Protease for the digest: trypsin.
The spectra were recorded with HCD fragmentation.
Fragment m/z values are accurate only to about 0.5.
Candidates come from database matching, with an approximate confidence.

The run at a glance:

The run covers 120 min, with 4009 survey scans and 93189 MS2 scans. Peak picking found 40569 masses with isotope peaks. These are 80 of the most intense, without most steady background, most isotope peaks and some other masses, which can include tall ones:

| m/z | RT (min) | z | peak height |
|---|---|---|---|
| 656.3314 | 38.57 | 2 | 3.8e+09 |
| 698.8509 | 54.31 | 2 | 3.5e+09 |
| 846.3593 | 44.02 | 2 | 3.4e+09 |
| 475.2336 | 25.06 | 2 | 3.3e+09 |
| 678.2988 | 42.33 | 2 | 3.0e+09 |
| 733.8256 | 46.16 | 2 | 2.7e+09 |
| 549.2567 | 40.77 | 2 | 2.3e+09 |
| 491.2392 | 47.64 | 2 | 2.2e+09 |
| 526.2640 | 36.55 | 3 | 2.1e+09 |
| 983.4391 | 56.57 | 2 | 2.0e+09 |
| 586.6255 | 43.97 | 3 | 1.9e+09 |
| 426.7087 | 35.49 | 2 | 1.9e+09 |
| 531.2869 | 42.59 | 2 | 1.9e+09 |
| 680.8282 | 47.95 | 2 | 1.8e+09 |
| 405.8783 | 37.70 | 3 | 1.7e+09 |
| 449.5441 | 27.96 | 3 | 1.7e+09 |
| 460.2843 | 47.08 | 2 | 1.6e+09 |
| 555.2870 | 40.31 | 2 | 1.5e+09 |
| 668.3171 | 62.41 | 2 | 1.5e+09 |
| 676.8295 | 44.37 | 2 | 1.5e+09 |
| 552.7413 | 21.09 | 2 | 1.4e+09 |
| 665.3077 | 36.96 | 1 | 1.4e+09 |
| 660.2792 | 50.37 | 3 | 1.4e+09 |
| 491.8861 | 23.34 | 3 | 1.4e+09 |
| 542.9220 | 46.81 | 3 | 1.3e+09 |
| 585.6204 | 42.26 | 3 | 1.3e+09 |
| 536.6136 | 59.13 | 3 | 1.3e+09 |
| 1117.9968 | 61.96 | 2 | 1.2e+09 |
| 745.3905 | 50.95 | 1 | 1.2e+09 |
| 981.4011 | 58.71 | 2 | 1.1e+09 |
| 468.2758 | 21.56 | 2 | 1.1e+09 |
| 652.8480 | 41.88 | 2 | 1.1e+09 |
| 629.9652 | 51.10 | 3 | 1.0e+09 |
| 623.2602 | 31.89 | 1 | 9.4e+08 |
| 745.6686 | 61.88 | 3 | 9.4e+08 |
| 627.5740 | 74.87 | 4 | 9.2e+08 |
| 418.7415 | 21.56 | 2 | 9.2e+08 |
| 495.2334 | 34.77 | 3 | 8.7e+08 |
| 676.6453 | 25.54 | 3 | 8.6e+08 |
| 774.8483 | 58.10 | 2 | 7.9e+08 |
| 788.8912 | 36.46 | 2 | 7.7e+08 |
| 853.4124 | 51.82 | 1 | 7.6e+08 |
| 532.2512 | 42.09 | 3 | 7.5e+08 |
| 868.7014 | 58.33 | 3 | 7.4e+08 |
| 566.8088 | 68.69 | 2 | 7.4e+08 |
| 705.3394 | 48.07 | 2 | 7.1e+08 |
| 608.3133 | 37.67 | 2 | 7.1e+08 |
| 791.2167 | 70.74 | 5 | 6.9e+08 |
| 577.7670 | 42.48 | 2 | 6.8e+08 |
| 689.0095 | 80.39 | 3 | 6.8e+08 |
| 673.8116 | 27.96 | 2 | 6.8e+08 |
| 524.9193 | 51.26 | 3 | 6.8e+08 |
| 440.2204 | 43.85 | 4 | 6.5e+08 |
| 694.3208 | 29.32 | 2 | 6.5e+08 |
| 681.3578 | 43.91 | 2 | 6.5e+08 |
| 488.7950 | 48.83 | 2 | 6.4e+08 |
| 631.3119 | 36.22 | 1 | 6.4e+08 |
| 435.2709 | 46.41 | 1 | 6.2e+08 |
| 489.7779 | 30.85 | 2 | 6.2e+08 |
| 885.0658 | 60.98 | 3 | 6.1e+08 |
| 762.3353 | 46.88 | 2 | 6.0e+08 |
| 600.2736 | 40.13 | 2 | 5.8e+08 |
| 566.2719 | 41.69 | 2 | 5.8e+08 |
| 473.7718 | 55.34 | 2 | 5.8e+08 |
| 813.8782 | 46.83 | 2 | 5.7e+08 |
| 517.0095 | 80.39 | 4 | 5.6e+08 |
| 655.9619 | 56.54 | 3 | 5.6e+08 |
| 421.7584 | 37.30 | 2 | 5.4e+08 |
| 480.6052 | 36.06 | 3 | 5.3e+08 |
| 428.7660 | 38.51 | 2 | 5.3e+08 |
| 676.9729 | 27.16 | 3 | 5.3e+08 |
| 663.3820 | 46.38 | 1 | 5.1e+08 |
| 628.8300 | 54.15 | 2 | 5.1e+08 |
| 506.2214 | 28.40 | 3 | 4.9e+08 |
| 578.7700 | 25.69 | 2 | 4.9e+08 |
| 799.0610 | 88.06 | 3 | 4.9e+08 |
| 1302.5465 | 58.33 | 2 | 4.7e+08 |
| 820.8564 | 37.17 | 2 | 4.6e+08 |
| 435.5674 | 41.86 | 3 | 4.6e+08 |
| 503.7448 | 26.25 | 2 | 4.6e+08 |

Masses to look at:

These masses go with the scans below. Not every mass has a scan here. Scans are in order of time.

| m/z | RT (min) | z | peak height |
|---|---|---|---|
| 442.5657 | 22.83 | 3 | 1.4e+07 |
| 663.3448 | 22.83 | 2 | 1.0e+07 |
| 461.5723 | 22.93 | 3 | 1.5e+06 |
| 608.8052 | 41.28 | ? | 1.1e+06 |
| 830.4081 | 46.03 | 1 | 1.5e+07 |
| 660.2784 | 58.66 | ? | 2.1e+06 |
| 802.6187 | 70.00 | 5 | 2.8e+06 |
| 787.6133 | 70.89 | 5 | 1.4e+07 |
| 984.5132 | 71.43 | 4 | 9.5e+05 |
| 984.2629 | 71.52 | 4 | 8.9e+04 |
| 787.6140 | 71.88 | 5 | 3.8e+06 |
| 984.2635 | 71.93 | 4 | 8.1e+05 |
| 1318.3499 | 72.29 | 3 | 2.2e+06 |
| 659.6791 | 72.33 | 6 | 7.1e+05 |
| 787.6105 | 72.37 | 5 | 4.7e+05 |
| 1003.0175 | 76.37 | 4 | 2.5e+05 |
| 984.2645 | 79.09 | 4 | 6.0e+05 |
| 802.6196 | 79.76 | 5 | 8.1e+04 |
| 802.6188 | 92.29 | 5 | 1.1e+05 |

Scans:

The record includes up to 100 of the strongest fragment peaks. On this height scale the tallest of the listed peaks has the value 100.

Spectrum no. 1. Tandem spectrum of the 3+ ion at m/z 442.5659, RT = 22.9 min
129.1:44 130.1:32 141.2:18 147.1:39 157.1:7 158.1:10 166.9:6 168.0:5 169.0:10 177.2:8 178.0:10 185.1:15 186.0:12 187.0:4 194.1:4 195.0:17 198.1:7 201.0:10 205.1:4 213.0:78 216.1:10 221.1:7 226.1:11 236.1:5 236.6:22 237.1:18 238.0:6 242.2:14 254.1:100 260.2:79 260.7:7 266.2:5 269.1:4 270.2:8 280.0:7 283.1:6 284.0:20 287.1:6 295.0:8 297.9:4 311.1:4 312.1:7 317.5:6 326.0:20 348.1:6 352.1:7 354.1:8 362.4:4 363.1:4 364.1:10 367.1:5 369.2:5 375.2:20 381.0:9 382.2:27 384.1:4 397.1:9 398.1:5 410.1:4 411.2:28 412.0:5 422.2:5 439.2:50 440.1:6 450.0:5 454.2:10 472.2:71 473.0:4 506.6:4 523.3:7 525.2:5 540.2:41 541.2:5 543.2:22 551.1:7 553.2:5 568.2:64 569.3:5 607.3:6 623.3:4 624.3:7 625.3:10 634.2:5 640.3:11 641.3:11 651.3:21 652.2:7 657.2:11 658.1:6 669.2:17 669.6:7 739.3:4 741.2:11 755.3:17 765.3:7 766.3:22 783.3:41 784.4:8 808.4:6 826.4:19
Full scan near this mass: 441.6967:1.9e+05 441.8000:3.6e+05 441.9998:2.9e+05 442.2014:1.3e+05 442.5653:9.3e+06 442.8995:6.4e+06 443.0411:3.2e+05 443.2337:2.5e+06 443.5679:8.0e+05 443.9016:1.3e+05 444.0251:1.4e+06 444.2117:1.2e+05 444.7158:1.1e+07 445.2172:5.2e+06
Interpretation: RPQGETNAPDLK (prob. 99%)
Annotation: 129.1 = a1 or y1-H2O | 147.1 = y1 | 226.1 = a2 | 236.6 = y4(2+) | 254.1 = b2 | 260.2 = y2 | 354.1 = a3 | 364.1 = b3-H2O | 375.2 = y3 | 382.2 = b3 | 439.2 = b4 | 440.1 = b4 M+1 | 454.2 = y4-H2O | 472.2 = y4 | 473.0 = y4 M+1 | 540.2 = a5 | 543.2 = y5 | 568.2 = b5 | 569.3 = b5 M+1 | 640.3 = y6-NH3 | 651.3 = b6-H2O | 657.2 = y6 | 658.1 = y6 M+1 | 669.2 = b6 | 783.3 = b7 | 784.4 = b7 M+1

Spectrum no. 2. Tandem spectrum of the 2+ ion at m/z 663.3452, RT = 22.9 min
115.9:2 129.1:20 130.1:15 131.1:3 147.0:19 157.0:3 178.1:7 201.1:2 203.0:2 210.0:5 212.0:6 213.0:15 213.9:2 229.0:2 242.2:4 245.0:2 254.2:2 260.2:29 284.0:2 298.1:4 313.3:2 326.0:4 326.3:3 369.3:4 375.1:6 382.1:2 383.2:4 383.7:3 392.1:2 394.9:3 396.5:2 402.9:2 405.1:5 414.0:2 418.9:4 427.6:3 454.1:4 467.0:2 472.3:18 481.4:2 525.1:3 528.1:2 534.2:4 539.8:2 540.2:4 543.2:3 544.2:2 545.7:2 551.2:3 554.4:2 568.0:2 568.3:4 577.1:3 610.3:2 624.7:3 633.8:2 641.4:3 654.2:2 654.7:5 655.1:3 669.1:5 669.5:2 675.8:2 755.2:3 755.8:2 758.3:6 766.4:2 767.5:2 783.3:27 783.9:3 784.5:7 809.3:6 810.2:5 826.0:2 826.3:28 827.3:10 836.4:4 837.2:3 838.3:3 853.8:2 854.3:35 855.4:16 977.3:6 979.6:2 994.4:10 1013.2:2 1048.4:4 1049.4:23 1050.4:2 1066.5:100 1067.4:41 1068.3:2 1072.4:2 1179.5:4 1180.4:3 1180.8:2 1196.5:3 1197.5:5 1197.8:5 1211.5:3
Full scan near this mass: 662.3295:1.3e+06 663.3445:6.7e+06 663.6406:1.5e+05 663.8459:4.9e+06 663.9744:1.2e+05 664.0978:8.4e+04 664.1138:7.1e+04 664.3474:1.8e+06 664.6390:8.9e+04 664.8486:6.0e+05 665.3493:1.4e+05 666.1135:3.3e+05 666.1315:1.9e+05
The same neutral mass as scan 1, at another charge and at about the same time. Shared peaks include that scan's b5, b6, b7, y1, y2, y3, y4 and y5.
Interpretation: RPQGETNAPDLK (prob. 99%)
Annotation: 129.1 = a1 or y1-H2O | 147.0 = y1 | 242.2 = y2-H2O | 254.2 = b2 | 260.2 = y2 | 375.1 = y3 | 382.1 = b3 | 454.1 = y4-H2O | 472.3 = y4 | 540.2 = a5 | 543.2 = y5 | 551.2 = b5-NH3 | 568.3 = b5 | 669.1 = b6 | 758.3 = y7 | 783.3 = b7 | 826.3 = a8 | 836.4 = b8-H2O | 854.3 = b8 | 855.4 = b8 M+1 | 1048.4 = b10-H2O | 1049.4 = b10-NH3 | 1050.4 = b10-NH3 M+1 | 1066.5 = b10 | 1067.4 = b10 M+1 | 1072.4 = y10 | 1179.5 = b11 | 1180.4 = b11 M+1

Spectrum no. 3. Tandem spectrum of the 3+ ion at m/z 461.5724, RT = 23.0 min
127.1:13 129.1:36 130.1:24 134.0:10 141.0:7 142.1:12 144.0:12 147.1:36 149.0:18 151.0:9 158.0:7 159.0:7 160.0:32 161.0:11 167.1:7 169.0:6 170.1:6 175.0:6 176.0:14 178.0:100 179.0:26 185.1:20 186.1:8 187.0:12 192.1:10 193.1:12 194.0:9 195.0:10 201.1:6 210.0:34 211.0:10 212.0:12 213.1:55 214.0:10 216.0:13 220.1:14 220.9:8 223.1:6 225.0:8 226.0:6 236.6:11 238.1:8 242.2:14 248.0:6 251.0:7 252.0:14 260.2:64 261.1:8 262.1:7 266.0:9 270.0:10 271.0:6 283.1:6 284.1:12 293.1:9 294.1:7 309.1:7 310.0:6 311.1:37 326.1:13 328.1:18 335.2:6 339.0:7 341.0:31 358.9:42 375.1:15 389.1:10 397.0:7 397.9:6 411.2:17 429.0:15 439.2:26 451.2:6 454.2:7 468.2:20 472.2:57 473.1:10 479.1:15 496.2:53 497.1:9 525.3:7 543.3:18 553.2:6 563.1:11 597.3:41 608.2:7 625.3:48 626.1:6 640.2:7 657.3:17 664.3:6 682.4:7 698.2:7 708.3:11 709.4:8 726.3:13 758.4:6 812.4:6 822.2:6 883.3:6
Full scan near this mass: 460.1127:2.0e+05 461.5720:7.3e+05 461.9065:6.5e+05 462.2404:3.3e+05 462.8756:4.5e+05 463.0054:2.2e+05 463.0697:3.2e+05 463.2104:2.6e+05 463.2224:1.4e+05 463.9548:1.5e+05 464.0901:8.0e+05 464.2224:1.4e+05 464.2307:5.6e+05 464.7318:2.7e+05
Against scan 1, the neutral mass is about 57.02 Da heavier. The peaks in common include that scan's y1, y2, y3, y4, y4(2+), y5 and y6. Moved by the same mass: scan 1's b2 to 311.1, b3 to 439.2, b4 to 496.2, b5 to 625.3, b6 to 726.3.
Interpretation: (cam)-RPQGETNAPDLK (prob. 75%) / anything else (prob. 25%)
Annotation: 129.1 = y1-H2O | 147.1 = y1 | 220.1 = b3(2+) | 236.6 = y4(2+) | 242.2 = y2-H2O | 260.2 = y2 | 283.1 = a2 | 293.1 = b2-H2O | 311.1 = b2 | 375.1 = y3 | 411.2 = a3 | 439.2 = b3 | 454.2 = y4-H2O | 472.2 = y4 | 473.1 = y4 M+1 | 479.1 = b4-NH3 | 496.2 = b4 | 497.1 = b4 M+1 | 525.3 = y5-H2O | 543.3 = y5 | 597.3 = a5 | 608.2 = b5-NH3 | 625.3 = b5 | 626.1 = b5 M+1 | 657.3 = y6 | 708.3 = b6-H2O | 726.3 = b6 | 758.4 = y7

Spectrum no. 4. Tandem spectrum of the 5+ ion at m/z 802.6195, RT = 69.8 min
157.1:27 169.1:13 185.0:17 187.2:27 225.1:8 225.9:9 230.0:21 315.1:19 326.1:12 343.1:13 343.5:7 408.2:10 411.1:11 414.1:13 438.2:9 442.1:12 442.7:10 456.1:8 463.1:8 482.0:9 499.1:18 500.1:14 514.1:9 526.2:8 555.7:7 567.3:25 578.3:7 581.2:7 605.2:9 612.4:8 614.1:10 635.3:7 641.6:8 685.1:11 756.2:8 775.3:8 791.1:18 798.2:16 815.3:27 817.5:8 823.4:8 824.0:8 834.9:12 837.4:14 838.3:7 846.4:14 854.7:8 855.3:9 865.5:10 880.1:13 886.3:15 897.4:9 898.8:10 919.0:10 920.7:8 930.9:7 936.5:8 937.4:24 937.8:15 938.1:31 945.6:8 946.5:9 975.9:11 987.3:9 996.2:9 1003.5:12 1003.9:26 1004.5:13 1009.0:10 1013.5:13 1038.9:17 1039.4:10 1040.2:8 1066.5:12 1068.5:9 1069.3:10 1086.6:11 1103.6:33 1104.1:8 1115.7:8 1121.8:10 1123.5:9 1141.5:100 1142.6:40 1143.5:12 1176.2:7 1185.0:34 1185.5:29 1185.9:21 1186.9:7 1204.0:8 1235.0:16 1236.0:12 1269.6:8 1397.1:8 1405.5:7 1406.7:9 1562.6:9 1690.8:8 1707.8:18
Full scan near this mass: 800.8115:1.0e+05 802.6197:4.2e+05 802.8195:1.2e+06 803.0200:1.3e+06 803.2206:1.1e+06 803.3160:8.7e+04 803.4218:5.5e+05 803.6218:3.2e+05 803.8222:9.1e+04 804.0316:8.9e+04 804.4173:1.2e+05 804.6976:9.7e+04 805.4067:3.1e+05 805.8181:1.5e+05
Interpretation: AISNNEADAVTLDGGLVYEAGLKPNNLKPVVAEFH(cam)GTK (prob. 55%) / AISNNEADAVTLDGGLVYEAGLKPNNLKPVVAE(cam)FHGTK (prob. 15%) / anything else (prob. 30%)
Positional isomers that this scan does not fully resolve.
Annotation (first sequence): 185.0 = b2 | 230.0 = y2-H2O | 499.1 = y4 | 635.3 = y11(2+) | 775.3 = y6 | 798.2 = b8-NH3 | 815.3 = b8 | 846.4 = y7 | 886.3 = b9 | 1038.9 = y19(2+) | 1069.3 = b11-NH3 | 1103.6 = y20(2+) | 1123.5 = y10-H2O | 1141.5 = y10 | 1142.6 = y10 M+1 | 1176.2 = y21-H2O(2+) | 1185.0 = y21(2+) | 1235.0 = y22(2+) | 1269.6 = y11 | 1405.5 = y26(2+) | 1707.8 = y15

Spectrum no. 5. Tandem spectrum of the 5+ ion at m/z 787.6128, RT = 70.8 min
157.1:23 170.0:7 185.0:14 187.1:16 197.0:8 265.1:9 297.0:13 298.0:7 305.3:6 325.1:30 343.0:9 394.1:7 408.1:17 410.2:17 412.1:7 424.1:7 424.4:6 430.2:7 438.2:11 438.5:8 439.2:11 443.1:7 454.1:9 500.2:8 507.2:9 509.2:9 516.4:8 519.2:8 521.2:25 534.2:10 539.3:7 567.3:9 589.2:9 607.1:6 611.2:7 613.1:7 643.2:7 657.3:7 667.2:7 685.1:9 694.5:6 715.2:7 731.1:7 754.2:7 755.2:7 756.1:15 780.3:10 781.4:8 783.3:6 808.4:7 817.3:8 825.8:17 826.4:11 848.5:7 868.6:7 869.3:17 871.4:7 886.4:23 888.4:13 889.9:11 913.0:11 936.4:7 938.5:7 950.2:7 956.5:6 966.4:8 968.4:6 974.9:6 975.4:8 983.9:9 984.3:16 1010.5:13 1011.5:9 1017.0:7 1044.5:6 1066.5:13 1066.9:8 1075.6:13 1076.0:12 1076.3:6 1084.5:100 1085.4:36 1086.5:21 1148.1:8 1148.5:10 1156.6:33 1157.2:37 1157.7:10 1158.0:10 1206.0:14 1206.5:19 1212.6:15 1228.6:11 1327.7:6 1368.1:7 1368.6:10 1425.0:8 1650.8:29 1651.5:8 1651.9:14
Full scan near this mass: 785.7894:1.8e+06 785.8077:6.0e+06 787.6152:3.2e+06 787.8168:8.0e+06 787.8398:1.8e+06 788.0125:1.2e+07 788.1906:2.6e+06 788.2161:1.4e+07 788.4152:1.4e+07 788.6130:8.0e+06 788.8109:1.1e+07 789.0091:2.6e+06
Interpretation: AISNNEADAVTLD(-h2o)GGLVYEAGLKPNNLKPVVAEFHGTK (prob. 35%) / anything else (prob. 65%)
Annotation: 157.1 = a2 | 185.0 = b2 | 305.3 = y3 | 408.1 = b8(2+) | 500.2 = b5 | 589.2 = y5 | 611.2 = b6-H2O | 825.8 = y15(2+) | 869.3 = b9-NH3 | 871.4 = y8-NH3 | 886.4 = b9 | 888.4 = y8 | 889.9 = y16(2+) | 968.4 = b10-NH3 | 983.9 = y28(3+) | 1075.6 = y20(2+) | 1084.5 = y10 | 1085.4 = y10 M+1 | 1156.6 = y21(2+) | 1206.5 = y22(2+) | 1212.6 = y11 | 1368.6 = y26(2+) | 1425.0 = y27(2+) | 1650.8 = y15

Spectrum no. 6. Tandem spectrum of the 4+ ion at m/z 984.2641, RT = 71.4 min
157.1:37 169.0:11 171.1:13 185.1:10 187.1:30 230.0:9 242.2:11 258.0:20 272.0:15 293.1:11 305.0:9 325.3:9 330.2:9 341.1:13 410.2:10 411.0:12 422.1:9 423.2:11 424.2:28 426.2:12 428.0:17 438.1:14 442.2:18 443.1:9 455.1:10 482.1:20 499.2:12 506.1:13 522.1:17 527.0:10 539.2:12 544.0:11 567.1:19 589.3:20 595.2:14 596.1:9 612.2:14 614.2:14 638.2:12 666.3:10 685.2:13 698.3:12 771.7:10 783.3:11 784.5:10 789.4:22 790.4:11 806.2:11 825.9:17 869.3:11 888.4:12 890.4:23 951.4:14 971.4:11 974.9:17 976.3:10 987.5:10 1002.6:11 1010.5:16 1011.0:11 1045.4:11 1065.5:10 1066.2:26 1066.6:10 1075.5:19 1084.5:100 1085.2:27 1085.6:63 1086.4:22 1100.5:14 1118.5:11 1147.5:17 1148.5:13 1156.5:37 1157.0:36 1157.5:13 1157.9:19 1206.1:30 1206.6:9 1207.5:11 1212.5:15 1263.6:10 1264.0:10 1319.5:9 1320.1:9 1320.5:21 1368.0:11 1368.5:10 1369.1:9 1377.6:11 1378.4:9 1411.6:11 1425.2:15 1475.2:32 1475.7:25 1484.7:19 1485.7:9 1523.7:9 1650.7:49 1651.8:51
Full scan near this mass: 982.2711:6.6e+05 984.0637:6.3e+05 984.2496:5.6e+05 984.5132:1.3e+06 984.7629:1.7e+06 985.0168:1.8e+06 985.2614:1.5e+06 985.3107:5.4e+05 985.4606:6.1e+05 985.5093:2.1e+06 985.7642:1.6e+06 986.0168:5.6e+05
Interpretation: unidentified

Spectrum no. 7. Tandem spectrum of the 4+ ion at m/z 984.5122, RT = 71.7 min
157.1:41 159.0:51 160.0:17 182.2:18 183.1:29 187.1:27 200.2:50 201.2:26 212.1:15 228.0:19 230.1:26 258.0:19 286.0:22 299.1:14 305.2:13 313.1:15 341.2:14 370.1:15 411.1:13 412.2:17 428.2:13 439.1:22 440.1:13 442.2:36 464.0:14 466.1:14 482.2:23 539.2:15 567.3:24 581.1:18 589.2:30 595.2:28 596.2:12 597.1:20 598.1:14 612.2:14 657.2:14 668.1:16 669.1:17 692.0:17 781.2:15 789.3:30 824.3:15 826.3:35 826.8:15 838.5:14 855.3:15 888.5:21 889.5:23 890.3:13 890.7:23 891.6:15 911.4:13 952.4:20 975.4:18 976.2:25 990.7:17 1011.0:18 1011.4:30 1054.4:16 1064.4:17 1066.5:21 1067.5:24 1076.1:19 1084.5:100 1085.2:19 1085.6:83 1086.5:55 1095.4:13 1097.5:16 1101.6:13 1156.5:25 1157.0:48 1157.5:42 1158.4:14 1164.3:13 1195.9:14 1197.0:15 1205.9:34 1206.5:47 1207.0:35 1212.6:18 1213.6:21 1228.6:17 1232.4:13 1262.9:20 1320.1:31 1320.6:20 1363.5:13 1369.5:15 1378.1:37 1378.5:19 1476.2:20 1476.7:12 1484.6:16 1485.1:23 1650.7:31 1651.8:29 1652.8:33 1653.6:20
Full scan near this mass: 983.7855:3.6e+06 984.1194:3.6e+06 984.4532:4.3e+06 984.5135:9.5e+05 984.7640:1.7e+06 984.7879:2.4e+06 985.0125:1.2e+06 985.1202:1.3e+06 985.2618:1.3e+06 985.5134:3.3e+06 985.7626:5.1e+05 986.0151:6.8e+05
Interpretation: AISN(-nh3)NEADAVTLDGGLVYEAGLKPNNLKPVVAEFHGTK (prob. 20%) / AISNN(-nh3)EADAVTLDGGLVYEAGLKPNNLKPVVAEFHGTK (prob. 20%) / anything else (prob. 60%)
Positional isomers that this scan does not fully resolve.
Annotation (first sequence): 157.1 = a2 | 230.1 = y2-H2O | 305.2 = y3 | 341.2 = a4 | 442.2 = y4 | 466.1 = b5-NH3 | 589.2 = y5 | 595.2 = b6-NH3 | 596.2 = b6-NH3 M+1 | 612.2 = b6 | 789.3 = y7 | 888.5 = y8 | 1084.5 = y10 | 1085.2 = y31(3+) | 1157.0 = y21(2+) | 1206.5 = y22(2+) | 1212.6 = y11 | 1262.9 = y23(2+) | 1320.1 = y25(2+) | 1650.7 = y15 | 1651.8 = y15 M+1

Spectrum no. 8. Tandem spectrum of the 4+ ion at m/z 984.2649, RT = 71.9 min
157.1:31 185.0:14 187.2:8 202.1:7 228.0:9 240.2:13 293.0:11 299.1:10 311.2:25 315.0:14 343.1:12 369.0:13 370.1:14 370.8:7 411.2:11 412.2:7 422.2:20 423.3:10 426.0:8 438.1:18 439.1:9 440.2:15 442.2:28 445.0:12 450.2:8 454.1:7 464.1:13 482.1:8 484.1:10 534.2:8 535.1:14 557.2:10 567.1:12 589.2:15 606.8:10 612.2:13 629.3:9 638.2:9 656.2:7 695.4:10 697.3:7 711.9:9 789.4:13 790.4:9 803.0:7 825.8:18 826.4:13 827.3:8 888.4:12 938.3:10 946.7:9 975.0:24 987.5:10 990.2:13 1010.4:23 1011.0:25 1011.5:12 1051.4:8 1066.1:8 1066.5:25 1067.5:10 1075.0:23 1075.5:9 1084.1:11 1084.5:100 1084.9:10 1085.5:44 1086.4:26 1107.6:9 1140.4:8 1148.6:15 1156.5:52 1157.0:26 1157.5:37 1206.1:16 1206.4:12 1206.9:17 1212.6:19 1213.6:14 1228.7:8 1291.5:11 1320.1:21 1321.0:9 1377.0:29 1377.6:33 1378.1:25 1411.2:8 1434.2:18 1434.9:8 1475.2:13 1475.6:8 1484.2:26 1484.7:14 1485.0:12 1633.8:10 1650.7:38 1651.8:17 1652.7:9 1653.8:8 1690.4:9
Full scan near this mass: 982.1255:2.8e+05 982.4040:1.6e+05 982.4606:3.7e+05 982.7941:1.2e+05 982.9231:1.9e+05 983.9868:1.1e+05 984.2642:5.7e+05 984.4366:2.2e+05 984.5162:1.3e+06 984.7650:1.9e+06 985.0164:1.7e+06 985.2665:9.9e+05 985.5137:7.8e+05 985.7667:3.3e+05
Interpretation: AISNNEAD(-h2o)AVTLDGGLVYEAGLKPNNLKPVVAEFHGTK (prob. 60%) / AISNNEADAVTLD(-h2o)GGLVYEAGLKPNNLKPVVAEFHGTK (prob. 15%) / AISNNEADAVT(-h2o)LDGGLVYEAGLKPNNLKPVVAEFHGTK (prob. 10%) / anything else (prob. 15%)
Positional isomers that this scan does not fully resolve.
Annotation (first sequence): 157.1 = a2 | 185.0 = b2 | 369.0 = b4-NH3 | 442.2 = y4 | 482.1 = b5-H2O | 589.2 = y5 | 606.8 = y11(2+) | 612.2 = b6-NH3 | 629.3 = b6 | 789.4 = y7 | 825.8 = y15(2+) | 888.4 = y8 | 946.7 = y17(2+) | 975.0 = y18(2+) | 987.5 = y9 | 1011.0 = y19(2+) | 1051.4 = b11-NH3 | 1066.1 = y20-H2O(2+) | 1075.0 = y20(2+) | 1084.5 = y10 | 1156.5 = y21(2+) | 1206.1 = y22(2+) | 1212.6 = y11 | 1213.6 = y11 M+1 | 1291.5 = y24(2+) | 1320.1 = y25(2+) | 1377.6 = y26(2+) | 1434.2 = y27(2+) | 1484.2 = y28(2+) | 1633.8 = y15-NH3 | 1650.7 = y15 | 1651.8 = y15 M+1

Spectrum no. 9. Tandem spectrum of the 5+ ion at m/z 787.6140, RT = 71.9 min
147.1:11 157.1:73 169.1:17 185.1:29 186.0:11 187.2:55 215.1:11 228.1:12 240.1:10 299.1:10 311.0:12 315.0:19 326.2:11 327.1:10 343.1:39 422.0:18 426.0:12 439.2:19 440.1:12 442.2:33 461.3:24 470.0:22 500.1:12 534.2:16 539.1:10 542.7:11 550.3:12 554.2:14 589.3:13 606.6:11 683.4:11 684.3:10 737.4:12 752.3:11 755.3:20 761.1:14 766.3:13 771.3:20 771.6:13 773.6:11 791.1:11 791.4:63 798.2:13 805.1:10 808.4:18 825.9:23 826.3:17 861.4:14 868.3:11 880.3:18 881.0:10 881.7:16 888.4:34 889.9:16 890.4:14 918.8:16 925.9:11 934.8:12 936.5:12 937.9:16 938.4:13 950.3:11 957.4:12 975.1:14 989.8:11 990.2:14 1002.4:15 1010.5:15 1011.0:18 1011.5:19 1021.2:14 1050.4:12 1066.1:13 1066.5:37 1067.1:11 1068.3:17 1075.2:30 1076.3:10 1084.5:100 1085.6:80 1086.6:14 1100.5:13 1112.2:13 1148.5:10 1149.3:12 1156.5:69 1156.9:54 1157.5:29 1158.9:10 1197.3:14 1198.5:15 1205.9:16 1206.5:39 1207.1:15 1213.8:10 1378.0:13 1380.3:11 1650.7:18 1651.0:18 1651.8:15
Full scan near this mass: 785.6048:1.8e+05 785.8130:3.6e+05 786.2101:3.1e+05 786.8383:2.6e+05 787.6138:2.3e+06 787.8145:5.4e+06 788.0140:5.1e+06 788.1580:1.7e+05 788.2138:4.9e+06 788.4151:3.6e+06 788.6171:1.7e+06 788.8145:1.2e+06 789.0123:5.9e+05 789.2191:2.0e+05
Interpretation: no peptide assigned

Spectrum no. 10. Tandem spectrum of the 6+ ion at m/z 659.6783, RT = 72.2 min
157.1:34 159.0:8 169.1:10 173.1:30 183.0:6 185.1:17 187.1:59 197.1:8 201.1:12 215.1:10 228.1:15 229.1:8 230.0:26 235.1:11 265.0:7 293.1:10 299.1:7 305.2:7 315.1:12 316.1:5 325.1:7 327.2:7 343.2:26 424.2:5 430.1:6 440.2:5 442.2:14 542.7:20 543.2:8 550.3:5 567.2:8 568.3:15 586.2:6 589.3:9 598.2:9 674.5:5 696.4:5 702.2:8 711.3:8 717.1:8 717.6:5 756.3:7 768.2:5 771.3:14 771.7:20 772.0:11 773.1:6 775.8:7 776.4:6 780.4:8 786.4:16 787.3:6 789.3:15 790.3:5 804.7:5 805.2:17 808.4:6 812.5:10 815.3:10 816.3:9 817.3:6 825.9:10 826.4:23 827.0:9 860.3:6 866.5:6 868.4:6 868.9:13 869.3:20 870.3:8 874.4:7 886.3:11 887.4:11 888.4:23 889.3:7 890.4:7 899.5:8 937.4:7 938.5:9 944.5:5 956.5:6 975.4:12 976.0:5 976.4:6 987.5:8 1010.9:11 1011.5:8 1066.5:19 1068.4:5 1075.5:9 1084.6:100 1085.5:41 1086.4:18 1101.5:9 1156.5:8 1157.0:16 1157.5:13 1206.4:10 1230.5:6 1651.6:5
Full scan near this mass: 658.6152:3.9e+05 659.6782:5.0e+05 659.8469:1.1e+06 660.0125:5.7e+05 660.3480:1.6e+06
Interpretation: AISNNEADAVTLDGGLVYEAGLKPNN(deam)LKPVVAEFHGTK (prob. 50%) / AISNNEADAVTLDGGLVYEAGLKPN(deam)NLKPVVAEFHGTK (prob. 45%)
Positional isomers that this scan does not fully resolve.
Annotation (first sequence): 157.1 = a2 | 185.1 = b2 | 305.2 = y3 | 315.1 = b6(2+) | 424.2 = y4-H2O | 442.2 = y4 | 542.7 = y10(2+) | 589.3 = y5 | 771.3 = y7-H2O or b16(2+) | 772.0 = y21(3+) | 789.3 = y7 | 790.3 = y7 M+1 | 815.3 = b8 | 826.4 = y15(2+) | 868.4 = b9-H2O | 869.3 = b9-NH3 | 870.3 = b9-NH3 M+1 | 886.3 = b9 | 888.4 = y8 | 889.3 = y8 M+1 | 987.5 = y9 | 1010.9 = y19(2+) | 1066.5 = y10-H2O or y20-H2O(2+) | 1068.4 = b11-H2O | 1075.5 = y20(2+) | 1084.6 = y10 | 1085.5 = y10 M+1 | 1157.0 = y21(2+)

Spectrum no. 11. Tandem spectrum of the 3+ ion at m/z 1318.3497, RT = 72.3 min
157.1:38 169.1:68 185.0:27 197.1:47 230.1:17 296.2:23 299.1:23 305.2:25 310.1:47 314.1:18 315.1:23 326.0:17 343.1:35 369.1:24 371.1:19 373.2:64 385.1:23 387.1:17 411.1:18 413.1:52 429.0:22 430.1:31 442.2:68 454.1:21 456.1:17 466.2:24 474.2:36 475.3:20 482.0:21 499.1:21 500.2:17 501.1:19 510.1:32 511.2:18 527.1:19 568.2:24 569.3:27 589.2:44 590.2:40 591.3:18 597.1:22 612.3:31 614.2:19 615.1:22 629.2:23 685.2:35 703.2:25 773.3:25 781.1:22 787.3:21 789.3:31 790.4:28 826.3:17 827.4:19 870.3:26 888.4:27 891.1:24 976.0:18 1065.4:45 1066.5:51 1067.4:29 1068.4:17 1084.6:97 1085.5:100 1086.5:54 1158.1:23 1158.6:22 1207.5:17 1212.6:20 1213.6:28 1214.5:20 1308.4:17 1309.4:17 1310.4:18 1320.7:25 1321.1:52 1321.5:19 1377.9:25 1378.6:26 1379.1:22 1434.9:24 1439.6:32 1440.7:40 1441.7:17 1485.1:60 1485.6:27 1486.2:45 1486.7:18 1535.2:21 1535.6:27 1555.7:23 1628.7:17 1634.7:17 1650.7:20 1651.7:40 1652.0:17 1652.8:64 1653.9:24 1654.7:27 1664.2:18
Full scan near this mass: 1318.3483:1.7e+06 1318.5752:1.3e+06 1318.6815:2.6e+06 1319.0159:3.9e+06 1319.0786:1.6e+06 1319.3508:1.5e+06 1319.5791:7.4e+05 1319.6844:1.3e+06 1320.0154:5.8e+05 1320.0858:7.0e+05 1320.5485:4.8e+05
Interpretation: AISNNEADAVTLDGGLVYEAGLKPN(deam)NLKPVVAEFHGTK (prob. 55%) / AISNNEADAVTLDGGLVYEAGLKPNN(deam)LKPVVAEFHGTK (prob. 25%) / anything else (prob. 20%)
Positional isomers that this scan does not fully resolve.
Annotation (first sequence): 157.1 = a2 | 185.0 = b2 | 230.1 = y2-H2O | 305.2 = y3 | 369.1 = b4-NH3 | 442.2 = y4 | 589.2 = y5 | 629.2 = b6 | 787.3 = a8 | 789.3 = y7 | 888.4 = y8 | 1084.6 = y10 | 1085.5 = y31(3+) | 1212.6 = y11 | 1320.7 = y25(2+) | 1377.9 = y26(2+) | 1439.6 = y13 | 1485.1 = y28(2+) | 1651.7 = y15

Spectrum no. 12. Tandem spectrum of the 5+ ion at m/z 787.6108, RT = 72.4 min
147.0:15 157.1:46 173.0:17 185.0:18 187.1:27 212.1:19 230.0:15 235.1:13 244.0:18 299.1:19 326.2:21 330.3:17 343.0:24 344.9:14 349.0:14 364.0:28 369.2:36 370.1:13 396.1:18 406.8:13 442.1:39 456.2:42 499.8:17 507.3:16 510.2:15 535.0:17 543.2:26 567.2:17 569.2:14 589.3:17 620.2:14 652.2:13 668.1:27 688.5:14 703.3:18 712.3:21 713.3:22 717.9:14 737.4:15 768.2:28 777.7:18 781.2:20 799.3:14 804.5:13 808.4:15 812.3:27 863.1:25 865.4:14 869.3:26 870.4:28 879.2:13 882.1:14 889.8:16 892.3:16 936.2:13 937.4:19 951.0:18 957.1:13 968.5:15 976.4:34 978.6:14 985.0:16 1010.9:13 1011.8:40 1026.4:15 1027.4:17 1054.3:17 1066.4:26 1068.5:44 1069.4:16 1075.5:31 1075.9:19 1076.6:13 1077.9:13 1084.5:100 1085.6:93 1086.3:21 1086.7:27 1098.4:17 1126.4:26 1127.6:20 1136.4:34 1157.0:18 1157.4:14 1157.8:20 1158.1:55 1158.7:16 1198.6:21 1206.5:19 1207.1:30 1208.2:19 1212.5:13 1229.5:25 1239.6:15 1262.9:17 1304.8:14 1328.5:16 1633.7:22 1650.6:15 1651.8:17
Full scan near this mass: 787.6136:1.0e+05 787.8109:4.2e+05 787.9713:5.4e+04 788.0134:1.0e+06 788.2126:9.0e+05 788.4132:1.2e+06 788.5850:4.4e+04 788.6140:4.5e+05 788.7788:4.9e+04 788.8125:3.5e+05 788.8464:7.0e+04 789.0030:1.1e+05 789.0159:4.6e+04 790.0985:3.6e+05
Interpretation: AISNNEADAVTLD(-h2o)GGLVYEAGLKPNNLKPVVAEFHGTK (prob. 70%) / AISNNEADAVT(-h2o)LDGGLVYEAGLKPNNLKPVVAEFHGTK (prob. 5%) / anything else (prob. 25%)
Positional isomers that this scan does not fully resolve.
Annotation (first sequence): 147.0 = y1 | 157.1 = a2 | 185.0 = b2 | 369.2 = b4-NH3 | 370.1 = b4-NH3 M+1 | 442.1 = y4 | 589.3 = y5 | 869.3 = b9-NH3 | 1068.5 = b11-H2O | 1069.4 = b11-H2O M+1 | 1075.5 = y20(2+) | 1084.5 = y10 | 1157.0 = y21(2+) | 1206.5 = y22(2+) | 1212.5 = y11 | 1262.9 = y23(2+)

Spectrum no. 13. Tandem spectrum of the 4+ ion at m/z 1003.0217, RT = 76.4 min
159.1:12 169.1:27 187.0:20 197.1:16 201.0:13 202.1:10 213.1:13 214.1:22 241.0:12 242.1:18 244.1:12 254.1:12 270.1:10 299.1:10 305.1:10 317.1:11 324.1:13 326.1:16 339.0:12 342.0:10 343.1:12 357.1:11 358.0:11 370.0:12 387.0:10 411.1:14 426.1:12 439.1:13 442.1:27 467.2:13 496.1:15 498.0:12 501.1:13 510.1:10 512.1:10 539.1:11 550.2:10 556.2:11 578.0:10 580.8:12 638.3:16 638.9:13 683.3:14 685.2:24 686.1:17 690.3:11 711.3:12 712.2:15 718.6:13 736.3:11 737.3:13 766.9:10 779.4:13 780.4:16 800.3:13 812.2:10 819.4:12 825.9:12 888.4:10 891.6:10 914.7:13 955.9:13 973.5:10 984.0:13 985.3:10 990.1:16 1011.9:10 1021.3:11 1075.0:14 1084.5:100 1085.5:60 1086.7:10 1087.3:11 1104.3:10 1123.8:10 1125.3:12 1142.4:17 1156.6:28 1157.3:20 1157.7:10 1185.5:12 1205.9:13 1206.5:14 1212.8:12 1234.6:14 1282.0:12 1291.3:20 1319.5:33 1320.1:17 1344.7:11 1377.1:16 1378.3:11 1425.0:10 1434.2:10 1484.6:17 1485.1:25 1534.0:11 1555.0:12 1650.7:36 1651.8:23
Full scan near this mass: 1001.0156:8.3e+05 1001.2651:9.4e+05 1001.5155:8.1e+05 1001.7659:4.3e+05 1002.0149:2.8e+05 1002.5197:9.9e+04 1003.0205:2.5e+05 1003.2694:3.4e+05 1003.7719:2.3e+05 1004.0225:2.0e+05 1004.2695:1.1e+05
Interpretation: (cam)-AISNNEADAVTLDGGLVYEAGLKPNNLKPVVAEFHGTK (prob. 35%) / anything else (prob. 65%)
Annotation: 214.1 = a2 | 242.1 = b2 | 305.1 = y3 | 426.1 = b4-NH3 | 442.1 = y4 | 539.1 = b5-H2O | 825.9 = y15(2+) | 888.4 = y8 | 1075.0 = y20(2+) | 1084.5 = y10 | 1085.5 = y10 M+1 | 1156.6 = y21(2+) | 1206.5 = y22(2+) | 1291.3 = y24(2+) | 1319.5 = y25(2+) | 1377.1 = y26(2+) | 1434.2 = y27(2+) | 1534.0 = y29(2+) | 1650.7 = y15 | 1651.8 = y15 M+1

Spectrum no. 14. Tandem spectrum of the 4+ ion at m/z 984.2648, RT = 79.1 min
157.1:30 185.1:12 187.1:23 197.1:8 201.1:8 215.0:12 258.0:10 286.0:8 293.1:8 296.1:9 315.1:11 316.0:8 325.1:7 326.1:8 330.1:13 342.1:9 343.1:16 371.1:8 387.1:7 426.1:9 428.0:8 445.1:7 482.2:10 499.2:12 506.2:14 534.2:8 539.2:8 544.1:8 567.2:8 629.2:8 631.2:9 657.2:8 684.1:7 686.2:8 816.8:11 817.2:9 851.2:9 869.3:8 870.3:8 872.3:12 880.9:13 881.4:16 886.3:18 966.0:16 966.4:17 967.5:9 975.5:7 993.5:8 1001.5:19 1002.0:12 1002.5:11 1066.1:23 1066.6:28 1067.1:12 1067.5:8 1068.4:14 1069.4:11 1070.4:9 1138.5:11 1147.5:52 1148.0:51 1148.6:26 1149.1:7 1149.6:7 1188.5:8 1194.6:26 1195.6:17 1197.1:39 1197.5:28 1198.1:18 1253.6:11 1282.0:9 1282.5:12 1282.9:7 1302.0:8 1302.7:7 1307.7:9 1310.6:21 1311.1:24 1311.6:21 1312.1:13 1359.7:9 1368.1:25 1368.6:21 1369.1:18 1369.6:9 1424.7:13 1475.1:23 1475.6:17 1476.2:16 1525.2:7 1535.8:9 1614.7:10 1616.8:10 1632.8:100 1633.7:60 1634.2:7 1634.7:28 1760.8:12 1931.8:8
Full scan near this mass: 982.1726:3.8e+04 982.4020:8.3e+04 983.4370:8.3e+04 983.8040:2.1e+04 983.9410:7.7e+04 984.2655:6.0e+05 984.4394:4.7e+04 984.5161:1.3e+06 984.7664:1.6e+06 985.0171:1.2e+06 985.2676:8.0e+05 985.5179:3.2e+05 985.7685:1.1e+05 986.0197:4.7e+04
Interpretation: unknown

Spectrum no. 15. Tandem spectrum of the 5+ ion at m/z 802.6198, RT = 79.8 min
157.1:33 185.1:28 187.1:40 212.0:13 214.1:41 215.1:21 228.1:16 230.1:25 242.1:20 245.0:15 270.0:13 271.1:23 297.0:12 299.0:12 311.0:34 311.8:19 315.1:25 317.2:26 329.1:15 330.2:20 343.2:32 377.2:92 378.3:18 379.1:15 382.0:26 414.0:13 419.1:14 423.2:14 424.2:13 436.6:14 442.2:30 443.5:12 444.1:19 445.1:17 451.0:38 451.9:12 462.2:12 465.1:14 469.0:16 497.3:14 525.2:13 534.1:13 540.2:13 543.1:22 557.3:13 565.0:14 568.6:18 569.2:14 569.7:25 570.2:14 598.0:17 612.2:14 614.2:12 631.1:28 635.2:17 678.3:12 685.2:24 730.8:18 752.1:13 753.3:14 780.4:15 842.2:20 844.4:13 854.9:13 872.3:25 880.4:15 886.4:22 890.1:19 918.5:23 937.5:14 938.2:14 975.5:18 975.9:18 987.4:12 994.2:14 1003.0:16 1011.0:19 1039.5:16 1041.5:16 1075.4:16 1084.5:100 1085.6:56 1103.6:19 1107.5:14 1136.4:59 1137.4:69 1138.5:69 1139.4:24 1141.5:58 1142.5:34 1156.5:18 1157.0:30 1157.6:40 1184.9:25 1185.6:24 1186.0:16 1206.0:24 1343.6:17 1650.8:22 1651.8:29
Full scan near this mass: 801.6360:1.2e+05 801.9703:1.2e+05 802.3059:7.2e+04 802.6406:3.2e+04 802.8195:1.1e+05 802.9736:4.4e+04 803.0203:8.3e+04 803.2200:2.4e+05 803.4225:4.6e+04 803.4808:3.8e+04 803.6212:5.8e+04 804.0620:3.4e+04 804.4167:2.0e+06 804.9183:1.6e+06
Interpretation: none found

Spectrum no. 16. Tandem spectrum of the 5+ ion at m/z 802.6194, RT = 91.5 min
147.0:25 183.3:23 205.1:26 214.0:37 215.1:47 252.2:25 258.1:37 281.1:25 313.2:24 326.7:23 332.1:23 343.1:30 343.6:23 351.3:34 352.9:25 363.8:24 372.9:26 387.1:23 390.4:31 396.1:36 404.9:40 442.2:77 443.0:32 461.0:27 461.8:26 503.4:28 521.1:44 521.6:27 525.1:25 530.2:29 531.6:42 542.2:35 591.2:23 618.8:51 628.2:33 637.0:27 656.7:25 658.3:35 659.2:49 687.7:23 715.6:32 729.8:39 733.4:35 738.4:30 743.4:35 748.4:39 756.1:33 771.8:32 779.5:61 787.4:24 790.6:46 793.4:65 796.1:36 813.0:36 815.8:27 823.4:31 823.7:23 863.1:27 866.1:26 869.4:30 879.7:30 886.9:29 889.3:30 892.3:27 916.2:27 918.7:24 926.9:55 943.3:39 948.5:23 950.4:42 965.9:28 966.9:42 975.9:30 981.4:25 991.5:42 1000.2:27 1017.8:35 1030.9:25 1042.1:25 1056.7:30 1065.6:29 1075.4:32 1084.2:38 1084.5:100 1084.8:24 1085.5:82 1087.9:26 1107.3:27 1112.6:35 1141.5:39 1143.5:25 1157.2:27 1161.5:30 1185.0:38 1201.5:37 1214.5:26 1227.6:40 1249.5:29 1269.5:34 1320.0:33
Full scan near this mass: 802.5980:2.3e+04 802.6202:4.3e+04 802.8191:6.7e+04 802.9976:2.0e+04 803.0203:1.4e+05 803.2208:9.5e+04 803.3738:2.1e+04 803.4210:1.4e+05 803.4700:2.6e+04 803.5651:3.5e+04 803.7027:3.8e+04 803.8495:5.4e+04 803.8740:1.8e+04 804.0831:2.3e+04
Interpretation: unidentified

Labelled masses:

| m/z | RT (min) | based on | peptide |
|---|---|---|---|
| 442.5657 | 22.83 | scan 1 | RPQGETNAPDLK |
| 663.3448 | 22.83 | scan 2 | RPQGETNAPDLK |
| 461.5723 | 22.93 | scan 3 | (cam)-RPQGETNAPDLK (uncertain) |
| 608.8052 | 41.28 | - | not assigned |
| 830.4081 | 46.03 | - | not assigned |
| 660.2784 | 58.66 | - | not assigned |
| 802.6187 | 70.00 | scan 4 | AISNNEADAVTLDGGLVYEAGLKPNNLKPVVAEFH(cam)GTK (uncertain) |
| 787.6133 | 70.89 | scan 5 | AISNNEADAVTLD(-h2o)GGLVYEAGLKPNNLKPVVAEFHGTK (only a guess) |
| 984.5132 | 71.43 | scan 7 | AISN(-nh3)NEADAVTLDGGLVYEAGLKPNNLKPVVAEFHGTK (only a guess) |
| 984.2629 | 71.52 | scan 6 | not assigned |
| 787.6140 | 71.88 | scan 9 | not assigned |
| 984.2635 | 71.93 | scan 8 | AISNNEAD(-h2o)AVTLDGGLVYEAGLKPNNLKPVVAEFHGTK (site uncertain) |
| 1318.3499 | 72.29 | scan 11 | AISNNEADAVTLDGGLVYEAGLKPN(deam)NLKPVVAEFHGTK (uncertain) |
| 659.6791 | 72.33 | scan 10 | AISNNEADAVTLDGGLVYEAGLKPNN(deam)LKPVVAEFHGTK (site uncertain) |
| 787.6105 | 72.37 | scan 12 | AISNNEADAVTLD(-h2o)GGLVYEAGLKPNNLKPVVAEFHGTK (uncertain) |
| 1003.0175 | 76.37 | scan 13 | (cam)-AISNNEADAVTLDGGLVYEAGLKPNNLKPVVAEFHGTK (only a guess) |
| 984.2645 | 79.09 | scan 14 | not assigned |
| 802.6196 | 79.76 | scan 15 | not assigned |
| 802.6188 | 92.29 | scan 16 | not assigned |